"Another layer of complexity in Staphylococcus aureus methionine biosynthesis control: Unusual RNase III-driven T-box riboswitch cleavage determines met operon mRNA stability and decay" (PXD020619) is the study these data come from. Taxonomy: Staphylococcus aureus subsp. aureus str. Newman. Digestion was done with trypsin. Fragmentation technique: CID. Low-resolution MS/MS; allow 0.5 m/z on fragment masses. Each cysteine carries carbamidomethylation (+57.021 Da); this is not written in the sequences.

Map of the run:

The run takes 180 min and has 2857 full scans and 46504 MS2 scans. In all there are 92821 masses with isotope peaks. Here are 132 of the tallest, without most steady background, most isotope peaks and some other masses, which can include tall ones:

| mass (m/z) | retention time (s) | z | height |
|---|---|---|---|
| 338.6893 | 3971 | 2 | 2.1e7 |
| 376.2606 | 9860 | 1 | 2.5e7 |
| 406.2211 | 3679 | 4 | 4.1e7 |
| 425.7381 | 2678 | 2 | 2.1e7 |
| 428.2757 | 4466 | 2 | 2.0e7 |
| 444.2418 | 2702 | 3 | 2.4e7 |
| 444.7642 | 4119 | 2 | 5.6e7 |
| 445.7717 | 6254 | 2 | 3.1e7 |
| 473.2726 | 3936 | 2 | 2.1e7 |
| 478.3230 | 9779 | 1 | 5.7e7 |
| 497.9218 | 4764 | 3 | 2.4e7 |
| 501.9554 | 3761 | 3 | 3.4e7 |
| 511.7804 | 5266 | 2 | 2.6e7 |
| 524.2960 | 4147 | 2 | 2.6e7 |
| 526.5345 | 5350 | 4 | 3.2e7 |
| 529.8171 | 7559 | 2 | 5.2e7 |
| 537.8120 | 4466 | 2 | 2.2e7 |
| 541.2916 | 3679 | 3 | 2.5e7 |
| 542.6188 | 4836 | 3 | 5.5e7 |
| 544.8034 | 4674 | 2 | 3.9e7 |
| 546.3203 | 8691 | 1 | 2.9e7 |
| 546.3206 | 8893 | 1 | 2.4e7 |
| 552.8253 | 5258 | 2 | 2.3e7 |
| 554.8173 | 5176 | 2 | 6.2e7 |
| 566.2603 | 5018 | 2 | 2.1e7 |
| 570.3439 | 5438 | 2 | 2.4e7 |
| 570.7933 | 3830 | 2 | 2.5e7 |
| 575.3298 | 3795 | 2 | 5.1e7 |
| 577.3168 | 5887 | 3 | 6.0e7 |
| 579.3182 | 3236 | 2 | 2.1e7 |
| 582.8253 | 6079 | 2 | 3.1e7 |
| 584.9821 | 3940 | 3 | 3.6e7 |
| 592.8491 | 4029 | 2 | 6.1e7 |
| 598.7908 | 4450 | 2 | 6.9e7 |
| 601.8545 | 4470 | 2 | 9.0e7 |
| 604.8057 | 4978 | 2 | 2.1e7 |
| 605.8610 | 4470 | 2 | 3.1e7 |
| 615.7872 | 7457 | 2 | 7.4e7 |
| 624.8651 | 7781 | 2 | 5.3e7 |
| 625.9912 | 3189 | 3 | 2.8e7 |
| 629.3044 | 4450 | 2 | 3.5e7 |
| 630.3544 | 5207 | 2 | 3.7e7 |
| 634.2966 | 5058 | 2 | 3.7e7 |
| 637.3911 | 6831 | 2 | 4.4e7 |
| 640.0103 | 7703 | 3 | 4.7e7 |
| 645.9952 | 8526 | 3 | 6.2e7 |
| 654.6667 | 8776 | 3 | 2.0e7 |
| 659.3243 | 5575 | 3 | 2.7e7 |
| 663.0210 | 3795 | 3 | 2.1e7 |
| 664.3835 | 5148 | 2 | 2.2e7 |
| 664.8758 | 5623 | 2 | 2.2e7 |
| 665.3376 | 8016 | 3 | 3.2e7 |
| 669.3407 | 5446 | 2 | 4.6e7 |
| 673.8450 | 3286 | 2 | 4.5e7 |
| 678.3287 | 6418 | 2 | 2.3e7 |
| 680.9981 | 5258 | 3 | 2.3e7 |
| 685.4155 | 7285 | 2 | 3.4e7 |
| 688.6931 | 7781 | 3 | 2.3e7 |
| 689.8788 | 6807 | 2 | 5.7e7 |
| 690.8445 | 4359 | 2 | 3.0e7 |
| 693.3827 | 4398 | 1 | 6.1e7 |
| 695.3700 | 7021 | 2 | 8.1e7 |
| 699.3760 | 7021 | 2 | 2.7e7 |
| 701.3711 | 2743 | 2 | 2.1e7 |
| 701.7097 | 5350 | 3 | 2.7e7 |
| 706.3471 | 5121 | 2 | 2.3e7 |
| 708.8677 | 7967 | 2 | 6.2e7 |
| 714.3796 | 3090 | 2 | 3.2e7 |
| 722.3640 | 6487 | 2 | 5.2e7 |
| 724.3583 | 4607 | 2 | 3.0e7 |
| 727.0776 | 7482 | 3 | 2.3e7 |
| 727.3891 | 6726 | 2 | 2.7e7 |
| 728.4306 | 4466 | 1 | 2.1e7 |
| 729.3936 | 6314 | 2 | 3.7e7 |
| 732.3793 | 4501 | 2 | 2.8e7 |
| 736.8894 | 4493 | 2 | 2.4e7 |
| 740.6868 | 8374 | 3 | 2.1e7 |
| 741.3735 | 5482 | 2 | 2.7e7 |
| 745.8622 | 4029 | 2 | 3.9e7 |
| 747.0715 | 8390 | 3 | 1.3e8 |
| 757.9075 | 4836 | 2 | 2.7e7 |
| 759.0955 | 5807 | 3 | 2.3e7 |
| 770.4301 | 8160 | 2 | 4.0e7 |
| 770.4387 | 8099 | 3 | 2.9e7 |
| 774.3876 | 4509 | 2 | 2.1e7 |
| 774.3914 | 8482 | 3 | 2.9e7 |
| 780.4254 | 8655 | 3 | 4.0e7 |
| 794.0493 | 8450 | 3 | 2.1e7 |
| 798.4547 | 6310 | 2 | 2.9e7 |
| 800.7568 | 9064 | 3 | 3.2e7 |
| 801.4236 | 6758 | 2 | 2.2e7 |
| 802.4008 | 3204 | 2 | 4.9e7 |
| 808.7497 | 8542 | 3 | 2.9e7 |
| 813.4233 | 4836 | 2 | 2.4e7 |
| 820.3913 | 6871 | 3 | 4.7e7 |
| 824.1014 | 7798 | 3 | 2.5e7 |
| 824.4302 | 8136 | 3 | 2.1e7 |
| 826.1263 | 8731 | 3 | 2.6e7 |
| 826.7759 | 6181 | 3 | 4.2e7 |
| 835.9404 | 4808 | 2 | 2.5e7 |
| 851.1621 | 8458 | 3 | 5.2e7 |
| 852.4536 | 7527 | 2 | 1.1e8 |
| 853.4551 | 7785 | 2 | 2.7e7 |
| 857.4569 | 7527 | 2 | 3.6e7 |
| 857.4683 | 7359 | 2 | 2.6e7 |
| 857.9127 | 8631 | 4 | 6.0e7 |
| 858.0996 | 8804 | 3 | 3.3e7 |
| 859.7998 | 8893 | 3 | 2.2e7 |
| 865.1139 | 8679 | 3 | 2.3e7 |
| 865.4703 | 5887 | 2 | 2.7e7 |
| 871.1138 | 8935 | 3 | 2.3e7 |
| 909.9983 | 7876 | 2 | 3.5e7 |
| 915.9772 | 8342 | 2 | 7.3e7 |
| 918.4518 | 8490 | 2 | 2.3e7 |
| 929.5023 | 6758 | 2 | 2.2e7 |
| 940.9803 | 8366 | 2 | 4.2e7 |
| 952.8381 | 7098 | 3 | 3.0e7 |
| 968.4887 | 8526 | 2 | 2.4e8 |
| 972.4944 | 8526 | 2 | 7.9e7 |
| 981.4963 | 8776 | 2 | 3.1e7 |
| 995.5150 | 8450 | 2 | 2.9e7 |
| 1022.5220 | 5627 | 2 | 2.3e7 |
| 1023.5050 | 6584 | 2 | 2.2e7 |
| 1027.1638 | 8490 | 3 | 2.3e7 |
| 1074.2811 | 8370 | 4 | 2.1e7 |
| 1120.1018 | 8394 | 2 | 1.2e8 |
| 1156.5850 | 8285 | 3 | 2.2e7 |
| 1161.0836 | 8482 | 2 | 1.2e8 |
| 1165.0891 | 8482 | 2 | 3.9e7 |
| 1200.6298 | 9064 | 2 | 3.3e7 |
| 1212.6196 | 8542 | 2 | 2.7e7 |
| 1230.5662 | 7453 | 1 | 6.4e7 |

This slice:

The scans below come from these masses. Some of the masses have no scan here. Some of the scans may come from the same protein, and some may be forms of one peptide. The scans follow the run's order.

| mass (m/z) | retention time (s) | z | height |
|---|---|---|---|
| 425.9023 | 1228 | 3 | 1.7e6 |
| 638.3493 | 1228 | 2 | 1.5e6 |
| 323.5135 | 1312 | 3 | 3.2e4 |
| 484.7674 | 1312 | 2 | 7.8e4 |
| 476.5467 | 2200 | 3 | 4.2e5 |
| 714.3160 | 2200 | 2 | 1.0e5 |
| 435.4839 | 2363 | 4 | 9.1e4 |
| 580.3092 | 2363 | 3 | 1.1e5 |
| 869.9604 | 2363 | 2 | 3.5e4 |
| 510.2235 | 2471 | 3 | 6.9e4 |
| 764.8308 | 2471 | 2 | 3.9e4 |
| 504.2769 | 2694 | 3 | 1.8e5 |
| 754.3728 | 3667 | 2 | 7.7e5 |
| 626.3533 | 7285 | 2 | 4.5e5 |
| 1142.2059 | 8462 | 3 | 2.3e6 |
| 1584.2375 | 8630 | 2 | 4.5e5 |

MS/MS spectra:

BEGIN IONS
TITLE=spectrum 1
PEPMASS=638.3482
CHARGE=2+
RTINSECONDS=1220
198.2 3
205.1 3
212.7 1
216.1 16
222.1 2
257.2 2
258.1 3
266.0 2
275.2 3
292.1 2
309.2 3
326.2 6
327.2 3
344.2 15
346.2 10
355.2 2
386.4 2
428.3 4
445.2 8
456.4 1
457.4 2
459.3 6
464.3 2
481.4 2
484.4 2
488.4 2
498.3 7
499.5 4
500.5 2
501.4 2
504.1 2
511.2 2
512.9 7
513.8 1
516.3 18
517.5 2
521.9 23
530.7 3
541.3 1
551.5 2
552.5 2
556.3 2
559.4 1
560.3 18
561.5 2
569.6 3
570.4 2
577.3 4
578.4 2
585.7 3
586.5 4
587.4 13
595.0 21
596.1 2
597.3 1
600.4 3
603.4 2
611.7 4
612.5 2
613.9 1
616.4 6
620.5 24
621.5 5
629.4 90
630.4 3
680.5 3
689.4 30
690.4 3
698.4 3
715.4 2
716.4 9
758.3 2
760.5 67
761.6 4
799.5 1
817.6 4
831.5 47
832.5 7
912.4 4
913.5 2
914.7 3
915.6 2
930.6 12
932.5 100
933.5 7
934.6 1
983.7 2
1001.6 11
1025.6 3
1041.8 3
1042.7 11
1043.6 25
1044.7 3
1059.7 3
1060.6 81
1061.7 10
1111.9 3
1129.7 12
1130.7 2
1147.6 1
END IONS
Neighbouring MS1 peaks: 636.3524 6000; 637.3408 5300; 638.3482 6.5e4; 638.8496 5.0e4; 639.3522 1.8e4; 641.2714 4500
Annotation:
932.5	y9
629.4	precursor-H2O²⁺
1060.6	y10
760.5	y7
831.5	y8
689.4	y6
1043.6	y10-NH3
521.9	y10-H2O²⁺
595.0	y11²⁺
516.3	b5
560.3	y5
216.1	b2
344.2	b3
587.4	b6
930.6	b9
1129.7	b11
1042.7	y10-H2O
1001.6	b10
1061.7	y10 13C
346.2	y3
716.4	b7
445.2	b4
498.3	b5-H2O
933.5	y9 13C
832.5	y8 13C
326.2	b3-H2O
459.3	y4
761.6	y7 13C
817.6	b8
428.3	b4-NH3
912.4	b9-H2O
690.4	y6 13C
275.2	y2
1044.7	y10-NH3 13C
698.4	b7-H2O
258.1	y2-NH3
198.2	b2-H2O
1130.7	b11 13C
561.5	y5 13C
983.7	b10-H2O
Suggested sequence: SKQTAAETLAQK
How sure: confident

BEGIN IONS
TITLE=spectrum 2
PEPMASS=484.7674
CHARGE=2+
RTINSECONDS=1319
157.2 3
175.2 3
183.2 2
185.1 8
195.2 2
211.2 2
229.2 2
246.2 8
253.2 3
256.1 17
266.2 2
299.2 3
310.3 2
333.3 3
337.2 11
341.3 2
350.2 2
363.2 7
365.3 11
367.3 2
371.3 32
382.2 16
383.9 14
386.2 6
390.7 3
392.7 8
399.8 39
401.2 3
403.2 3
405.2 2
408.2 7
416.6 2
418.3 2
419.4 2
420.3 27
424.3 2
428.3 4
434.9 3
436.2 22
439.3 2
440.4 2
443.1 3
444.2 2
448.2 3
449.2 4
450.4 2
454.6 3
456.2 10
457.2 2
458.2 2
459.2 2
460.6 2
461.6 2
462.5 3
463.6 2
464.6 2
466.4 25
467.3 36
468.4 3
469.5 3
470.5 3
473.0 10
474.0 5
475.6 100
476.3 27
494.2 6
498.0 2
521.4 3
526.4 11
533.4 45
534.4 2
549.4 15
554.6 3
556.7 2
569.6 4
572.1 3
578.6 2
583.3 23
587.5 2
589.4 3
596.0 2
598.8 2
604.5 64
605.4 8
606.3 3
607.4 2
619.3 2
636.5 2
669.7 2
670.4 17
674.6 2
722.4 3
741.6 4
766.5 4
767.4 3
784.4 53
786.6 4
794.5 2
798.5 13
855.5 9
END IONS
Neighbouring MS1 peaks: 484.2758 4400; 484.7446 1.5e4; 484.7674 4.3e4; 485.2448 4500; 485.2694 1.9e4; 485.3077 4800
Annotation:
475.6	precursor-H2O²⁺
604.5	y6
533.4	y5
399.8	y8²⁺
371.3	y7²⁺
420.3	y4
436.2	b5
549.4	b6
798.5	y8
337.2	a4
365.3	b4
246.2	y2
605.4	y6 13C
766.5	a9
333.3	y3
157.2	y1-H2O
521.4	a6
175.2	y1
403.2	y4-NH3
636.5	b7
534.4	y5 13C
794.5	b9
Suggested sequence: GLGHAISSAR
How sure: confident

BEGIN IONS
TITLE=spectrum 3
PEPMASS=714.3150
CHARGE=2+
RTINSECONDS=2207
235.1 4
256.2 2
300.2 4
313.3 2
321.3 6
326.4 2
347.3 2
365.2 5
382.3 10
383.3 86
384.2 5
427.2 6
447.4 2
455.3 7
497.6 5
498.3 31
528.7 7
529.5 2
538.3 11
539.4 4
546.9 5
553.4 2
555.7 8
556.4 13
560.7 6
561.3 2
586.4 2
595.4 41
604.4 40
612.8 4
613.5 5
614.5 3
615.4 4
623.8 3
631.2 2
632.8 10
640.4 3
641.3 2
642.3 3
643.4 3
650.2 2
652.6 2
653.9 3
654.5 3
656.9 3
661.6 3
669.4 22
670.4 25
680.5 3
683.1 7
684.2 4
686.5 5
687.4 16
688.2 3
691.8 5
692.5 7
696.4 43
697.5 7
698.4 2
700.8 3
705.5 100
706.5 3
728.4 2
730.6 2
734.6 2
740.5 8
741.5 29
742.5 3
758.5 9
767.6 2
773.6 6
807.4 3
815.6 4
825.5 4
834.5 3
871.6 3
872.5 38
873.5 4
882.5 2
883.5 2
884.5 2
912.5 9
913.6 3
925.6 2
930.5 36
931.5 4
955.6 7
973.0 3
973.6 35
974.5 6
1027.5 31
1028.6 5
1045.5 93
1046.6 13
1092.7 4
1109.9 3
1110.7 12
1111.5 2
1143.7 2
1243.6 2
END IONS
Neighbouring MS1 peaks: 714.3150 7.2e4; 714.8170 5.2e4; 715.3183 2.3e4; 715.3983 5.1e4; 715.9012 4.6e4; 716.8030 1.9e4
Annotation:
705.5	precursor-H2O²⁺
1045.5	b10
383.3	y3
595.4	y5-H2O or y11-H2O²⁺
604.4	y11²⁺
872.5	y8
930.5	b9
973.6	y9
498.3	y4
1027.5	b10-H2O
741.5	y7
670.4	y6
669.4	b6-H2O
687.4	b6
1046.6	b10 13C
556.4	b5
1110.7	y10
538.3	b5-H2O
632.8	y12²⁺
758.5	b7
912.5	b9-H2O
740.5	b7-H2O
455.3	b4
427.2	a4
974.5	y9 13C
1028.6	b10-H2O 13C
384.2	y3 13C
873.5	y8 13C
539.4	b5-H2O 13C
931.5	b9 13C
815.6	b8
300.2	b3-H2O
742.5	y7 13C
913.6	b9-H2O 13C
1243.6	b12
1111.5	y10 13C
Suggested sequence: YGPHTMAGDDPTR(+10)
How sure: confident

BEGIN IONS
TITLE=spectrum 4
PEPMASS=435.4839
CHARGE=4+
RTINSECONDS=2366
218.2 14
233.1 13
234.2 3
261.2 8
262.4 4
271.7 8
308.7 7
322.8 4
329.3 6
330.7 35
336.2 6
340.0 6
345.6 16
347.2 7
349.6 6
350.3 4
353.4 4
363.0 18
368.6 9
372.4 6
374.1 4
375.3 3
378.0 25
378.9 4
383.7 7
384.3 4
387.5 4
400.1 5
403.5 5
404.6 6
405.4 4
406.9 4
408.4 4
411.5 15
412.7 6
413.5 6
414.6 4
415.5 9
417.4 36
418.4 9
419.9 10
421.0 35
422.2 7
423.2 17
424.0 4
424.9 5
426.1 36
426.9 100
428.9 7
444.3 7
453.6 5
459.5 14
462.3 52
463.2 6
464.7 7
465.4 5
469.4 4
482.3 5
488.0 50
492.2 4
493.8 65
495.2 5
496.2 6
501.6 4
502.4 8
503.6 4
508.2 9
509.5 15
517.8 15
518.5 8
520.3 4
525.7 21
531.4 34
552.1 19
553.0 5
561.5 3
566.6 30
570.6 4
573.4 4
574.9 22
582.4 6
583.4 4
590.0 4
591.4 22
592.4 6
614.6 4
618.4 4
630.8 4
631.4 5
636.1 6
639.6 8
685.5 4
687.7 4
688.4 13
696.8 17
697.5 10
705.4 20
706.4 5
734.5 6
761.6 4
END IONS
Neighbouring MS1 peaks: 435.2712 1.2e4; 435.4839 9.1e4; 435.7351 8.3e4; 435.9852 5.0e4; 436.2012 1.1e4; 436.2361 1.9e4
Annotation:
426.9	b11³⁺
493.8	y13³⁺
462.3	y4
417.4	y7²⁺
531.4	y14³⁺
574.9	b10²⁺
591.4	y5
705.4	y6
696.8	b12²⁺
517.8	b9²⁺
218.2	y2
233.1	a2
261.2	b2
347.2	y3
463.2	y4 13C
592.4	y5 13C
582.4	b5
706.4	y6 13C
Suggested sequence: FIAHIKPVQNEDEAK
How sure: confident

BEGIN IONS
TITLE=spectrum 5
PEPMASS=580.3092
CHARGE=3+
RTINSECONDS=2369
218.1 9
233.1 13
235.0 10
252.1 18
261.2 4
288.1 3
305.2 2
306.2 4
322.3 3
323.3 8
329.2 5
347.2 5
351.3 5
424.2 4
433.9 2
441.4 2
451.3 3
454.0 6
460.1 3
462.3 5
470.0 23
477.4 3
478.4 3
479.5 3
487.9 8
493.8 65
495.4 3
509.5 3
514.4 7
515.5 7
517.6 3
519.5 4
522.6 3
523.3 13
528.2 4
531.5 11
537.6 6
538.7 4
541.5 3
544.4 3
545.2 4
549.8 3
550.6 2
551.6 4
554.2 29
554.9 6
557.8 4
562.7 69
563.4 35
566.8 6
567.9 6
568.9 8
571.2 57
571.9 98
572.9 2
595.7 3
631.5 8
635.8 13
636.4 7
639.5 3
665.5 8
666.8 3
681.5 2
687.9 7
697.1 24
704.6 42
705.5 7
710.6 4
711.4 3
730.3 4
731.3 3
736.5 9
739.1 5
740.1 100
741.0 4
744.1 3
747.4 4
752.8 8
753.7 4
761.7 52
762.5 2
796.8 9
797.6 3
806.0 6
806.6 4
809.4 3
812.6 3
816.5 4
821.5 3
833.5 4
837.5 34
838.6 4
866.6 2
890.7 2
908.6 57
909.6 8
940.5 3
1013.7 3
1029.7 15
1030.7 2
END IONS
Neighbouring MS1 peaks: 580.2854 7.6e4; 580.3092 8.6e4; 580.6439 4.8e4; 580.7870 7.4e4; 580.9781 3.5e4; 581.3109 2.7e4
The same neutral mass as scan 4, in a different charge state and at about the same time. Recurring here: that scan's b2, b12²⁺, y2, y3, y4, y13³⁺ and y14³⁺.
Annotation:
740.1	y13²⁺
493.8	y13³⁺
761.7	b13²⁺
704.6	y12²⁺
697.1	b12²⁺
470.0	y12³⁺
1029.7	y9
233.1	a2
635.8	y11²⁺
531.5	y14³⁺
235.0	b4²⁺
796.8	y14²⁺ or b14²⁺
218.1	y2
347.2	y3
462.3	y4
710.6	b6
261.2	b2
1030.7	y9 13C
Suggested sequence: FIAHIKPVQNEDEAK
How sure: confident

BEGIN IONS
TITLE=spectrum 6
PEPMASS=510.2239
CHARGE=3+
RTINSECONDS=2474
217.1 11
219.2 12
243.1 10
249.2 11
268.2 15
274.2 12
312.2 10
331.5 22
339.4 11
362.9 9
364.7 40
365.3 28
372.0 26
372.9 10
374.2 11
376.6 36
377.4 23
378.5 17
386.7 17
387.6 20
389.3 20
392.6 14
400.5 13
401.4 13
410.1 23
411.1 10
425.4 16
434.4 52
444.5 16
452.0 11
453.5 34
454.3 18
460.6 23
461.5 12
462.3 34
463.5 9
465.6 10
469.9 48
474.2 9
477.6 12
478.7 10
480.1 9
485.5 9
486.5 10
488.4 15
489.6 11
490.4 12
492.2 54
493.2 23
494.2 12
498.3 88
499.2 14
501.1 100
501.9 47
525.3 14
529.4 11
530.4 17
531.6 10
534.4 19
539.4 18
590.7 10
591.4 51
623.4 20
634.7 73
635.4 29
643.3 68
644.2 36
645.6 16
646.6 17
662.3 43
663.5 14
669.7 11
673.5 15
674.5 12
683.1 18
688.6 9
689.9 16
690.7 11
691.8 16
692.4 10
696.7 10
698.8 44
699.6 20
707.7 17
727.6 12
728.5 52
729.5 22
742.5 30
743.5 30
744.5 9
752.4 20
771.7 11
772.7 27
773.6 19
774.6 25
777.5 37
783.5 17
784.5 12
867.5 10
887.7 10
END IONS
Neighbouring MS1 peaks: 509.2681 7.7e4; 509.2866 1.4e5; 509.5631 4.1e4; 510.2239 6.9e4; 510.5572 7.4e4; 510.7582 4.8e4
Annotation:
434.4	b7²⁺
591.4	y4
469.9	b8²⁺
662.3	y5
777.5	y6
376.6	b6²⁺
462.3	y3
623.4	b5
752.4	b6
389.3	y6²⁺
534.4	b9²⁺
663.5	y5 13C
867.5	b7
463.5	y3 13C
Suggested sequence: YRTSDEDAEWEK
How sure: confident

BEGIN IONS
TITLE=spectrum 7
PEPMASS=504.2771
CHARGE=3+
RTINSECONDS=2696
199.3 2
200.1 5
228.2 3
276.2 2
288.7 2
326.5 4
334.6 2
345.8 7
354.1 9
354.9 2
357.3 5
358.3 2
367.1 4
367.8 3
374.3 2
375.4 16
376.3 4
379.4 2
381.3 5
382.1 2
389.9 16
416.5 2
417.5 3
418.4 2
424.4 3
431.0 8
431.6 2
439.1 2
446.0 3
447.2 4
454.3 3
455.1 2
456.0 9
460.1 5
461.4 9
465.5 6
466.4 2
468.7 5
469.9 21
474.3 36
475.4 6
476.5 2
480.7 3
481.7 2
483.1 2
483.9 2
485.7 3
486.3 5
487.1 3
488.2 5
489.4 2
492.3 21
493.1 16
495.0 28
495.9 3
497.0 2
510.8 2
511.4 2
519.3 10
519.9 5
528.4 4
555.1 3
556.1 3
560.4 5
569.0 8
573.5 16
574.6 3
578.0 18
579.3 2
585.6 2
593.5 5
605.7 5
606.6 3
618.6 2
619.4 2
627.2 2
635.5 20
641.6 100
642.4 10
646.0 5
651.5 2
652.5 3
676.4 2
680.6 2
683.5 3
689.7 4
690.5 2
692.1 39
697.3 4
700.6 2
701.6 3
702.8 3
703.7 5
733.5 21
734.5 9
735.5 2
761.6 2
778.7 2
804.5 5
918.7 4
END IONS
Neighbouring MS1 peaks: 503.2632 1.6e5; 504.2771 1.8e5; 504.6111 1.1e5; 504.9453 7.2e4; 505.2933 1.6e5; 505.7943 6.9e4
Annotation:
692.1	y12²⁺
474.3	y4
469.9	b8²⁺
733.5	y6
635.5	y11²⁺
578.0	y10²⁺
375.4	y3
573.5	y5
389.9	b7²⁺
519.3	b9²⁺ or y9-H2O²⁺
354.1	b6²⁺
734.5	y6 13C
475.4	y4 13C
804.5	y7
593.5	b5
918.7	y8
376.3	y3 13C
574.6	y5 13C
276.2	y2
Suggested sequence: KLDVHNACVVVTR
How sure: confident

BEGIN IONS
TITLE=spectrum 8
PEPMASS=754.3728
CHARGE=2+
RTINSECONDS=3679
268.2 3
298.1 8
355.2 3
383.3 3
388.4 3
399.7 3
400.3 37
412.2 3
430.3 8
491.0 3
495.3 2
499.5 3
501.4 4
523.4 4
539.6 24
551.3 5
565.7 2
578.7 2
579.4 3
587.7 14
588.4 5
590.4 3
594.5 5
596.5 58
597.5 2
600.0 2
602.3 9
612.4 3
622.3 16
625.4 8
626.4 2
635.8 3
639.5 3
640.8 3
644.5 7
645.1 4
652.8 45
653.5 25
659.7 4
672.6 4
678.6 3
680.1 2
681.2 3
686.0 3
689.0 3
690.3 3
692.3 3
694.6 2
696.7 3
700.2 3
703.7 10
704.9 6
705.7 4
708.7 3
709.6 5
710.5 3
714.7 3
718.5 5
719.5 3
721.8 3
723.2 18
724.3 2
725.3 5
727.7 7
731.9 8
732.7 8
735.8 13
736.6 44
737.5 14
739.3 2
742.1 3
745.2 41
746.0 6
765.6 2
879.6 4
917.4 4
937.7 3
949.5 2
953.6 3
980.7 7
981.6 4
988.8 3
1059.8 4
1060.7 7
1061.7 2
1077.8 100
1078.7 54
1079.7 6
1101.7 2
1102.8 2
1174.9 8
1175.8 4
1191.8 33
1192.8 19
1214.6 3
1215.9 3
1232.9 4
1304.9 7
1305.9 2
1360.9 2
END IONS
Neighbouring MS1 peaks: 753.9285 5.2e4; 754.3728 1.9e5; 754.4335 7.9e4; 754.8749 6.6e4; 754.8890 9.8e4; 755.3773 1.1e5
Annotation: none
Suggested sequence: no peptide assigned

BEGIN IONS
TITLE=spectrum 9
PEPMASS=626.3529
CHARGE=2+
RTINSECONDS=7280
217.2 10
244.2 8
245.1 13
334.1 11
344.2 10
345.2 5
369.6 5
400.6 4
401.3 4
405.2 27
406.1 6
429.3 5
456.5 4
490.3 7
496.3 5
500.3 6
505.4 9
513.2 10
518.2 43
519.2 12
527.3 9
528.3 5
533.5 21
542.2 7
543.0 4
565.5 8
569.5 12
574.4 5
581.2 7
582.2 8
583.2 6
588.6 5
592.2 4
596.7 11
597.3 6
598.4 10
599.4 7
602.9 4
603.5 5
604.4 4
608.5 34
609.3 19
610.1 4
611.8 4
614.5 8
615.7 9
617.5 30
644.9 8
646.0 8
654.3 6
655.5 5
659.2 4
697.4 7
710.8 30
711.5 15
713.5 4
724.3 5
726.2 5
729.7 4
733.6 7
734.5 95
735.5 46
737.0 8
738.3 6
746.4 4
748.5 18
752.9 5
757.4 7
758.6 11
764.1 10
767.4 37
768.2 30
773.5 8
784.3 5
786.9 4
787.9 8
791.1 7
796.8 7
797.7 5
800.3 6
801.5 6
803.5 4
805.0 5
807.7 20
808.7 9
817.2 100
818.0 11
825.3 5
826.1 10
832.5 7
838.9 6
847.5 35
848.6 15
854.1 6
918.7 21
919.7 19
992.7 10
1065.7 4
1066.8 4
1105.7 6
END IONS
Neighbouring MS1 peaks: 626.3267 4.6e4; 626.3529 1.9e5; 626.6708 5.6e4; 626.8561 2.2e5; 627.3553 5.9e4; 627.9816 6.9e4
Annotation:
734.5	y6
735.5	y6 13C
518.2	b5
847.5	y7
617.5	precursor-H2O²⁺
405.2	b4
918.7	y8
533.5	y9²⁺
848.6	y7 13C
519.2	b5 13C
334.1	b3
406.1	b4 13C
1105.7	b10
597.3	b6-H2O
500.3	b5-H2O
1065.7	y9
Suggested sequence: DAFALPYTIIK
How sure: confident

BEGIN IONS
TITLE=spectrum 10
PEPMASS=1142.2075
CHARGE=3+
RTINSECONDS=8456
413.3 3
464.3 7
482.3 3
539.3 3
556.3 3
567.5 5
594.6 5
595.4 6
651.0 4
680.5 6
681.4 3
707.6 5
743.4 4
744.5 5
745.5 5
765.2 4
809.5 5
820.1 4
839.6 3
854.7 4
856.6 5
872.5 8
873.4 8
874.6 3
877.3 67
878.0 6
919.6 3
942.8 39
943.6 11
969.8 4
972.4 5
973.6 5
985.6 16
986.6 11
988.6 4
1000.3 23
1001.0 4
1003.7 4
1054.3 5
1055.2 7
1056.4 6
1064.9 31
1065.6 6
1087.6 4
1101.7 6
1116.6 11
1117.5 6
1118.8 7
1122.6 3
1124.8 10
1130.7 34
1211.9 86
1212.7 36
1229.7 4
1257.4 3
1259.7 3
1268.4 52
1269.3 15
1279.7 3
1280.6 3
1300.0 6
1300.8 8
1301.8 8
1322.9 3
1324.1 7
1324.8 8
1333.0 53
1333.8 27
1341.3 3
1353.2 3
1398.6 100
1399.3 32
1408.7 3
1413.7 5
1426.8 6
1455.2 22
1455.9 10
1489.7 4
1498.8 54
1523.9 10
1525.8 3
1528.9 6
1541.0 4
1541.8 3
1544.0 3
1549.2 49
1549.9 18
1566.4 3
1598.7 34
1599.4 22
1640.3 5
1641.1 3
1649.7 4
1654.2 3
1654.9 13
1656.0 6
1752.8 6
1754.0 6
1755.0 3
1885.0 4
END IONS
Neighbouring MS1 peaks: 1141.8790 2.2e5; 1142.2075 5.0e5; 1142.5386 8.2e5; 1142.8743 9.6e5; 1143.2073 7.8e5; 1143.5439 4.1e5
Annotation:
1398.6	y22²⁺
1211.9	y19²⁺
877.3	y14²⁺
1333.0	y21²⁺
1268.4	y20²⁺
1549.2	y25²⁺
942.8	y15²⁺
1598.7	y26²⁺
1064.9	y17²⁺
1000.3	y16²⁺
985.6	b9-H2O
986.6	b9-H2O 13C
1116.6	b10-H2O
872.5	b8-H2O
1754.0	y14 13C
680.5	y5
1426.8	b12
1752.8	y14
809.5	y6
1413.7	y11
567.5	y4
972.4	y7
1229.7	y9
743.4	b7-H2O
1280.6	b11-NH3
413.3	b4-NH3
1408.7	b12-H2O
Suggested sequence: QTVTSLMEIMYEDMPQNLAEQYEIYKEK
How sure: confident

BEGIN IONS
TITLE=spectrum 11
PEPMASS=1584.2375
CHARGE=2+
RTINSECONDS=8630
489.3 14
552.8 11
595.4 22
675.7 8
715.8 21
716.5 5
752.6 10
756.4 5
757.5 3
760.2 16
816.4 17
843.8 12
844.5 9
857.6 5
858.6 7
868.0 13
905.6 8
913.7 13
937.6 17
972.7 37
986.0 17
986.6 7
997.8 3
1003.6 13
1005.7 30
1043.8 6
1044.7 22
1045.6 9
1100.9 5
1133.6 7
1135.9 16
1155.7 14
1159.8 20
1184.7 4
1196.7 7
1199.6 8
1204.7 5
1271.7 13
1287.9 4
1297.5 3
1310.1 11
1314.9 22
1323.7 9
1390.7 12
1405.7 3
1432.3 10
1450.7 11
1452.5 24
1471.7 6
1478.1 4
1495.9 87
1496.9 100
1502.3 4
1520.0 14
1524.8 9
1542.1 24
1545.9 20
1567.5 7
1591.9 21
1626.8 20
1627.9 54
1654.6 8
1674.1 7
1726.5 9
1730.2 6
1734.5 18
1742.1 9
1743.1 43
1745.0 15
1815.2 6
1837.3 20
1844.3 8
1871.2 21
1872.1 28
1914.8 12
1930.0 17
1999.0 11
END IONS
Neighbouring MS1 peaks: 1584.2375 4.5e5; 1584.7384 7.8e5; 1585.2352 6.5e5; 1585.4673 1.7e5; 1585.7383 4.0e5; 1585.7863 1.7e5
Annotation:
1496.9	y12 13C
1495.9	y12
972.7	y7
1872.1	y15 13C
1542.1	b13
1871.2	y15
715.8	y5
1626.8	y13
1003.6	b9
843.8	y6
1742.1	y14
1524.8	b13-NH3
986.6	b9-NH3
1043.8	y8
1478.1	y12-H2O
Suggested sequence: QTVTSLMEIMYEDMPQNLAEQYEIYK
How sure: probable

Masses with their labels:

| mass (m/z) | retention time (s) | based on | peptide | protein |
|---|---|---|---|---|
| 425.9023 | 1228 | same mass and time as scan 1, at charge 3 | SKQTAAETLAQK | pdhA |
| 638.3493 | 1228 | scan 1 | SKQTAAETLAQK | pdhA |
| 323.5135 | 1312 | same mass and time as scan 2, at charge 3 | GLGHAISSAR | gtaB |
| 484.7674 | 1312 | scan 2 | GLGHAISSAR | gtaB |
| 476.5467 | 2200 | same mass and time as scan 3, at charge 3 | YGPHTMAGDDPTR(+10) | pdhA |
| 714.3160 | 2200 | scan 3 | YGPHTMAGDDPTR(+10) | pdhA |
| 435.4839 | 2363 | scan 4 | FIAHIKPVQNEDEAK | Uncharacterized protein (A0A0H3KF48) |
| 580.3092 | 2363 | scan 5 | FIAHIKPVQNEDEAK | Uncharacterized protein (A0A0H3KF48) |
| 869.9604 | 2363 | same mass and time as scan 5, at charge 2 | FIAHIKPVQNEDEAK | Uncharacterized protein (A0A0H3KF48) |
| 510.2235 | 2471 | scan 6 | YRTSDEDAEWEK | pdhA |
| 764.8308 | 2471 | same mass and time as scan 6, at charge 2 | YRTSDEDAEWEK | pdhA |
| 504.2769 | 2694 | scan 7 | KLDVHNACVVVTR | Uncharacterized protein (A0A0H3KF48) |
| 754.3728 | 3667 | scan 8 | unlabelled | - |
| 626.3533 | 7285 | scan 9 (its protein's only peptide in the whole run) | DAFALPYTIIK | Uncharacterized protein (A0A0H3K6U2) (rests on one peptide) |
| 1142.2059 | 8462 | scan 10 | QTVTSLMEIMYEDMPQNLAEQYEIYKEK | pdhA |
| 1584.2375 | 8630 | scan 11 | QTVTSLMEIMYEDMPQNLAEQYEIYK | pdhA |

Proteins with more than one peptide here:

- Scans 1, 3, 6, 10 and 11: 5 peptides of Pyruvate dehydrogenase E1 component subunit alpha (pdhA, P60089). These scans cover residues 213-224, 270-294 and 340-367 of its 370 residues.
- Scans 4, 5 and 7: 2 peptides of Uncharacterized protein (NWMN_0717, A0A0H3KF48). These scans cover residues 23-37 and 88-100 of its 213 residues.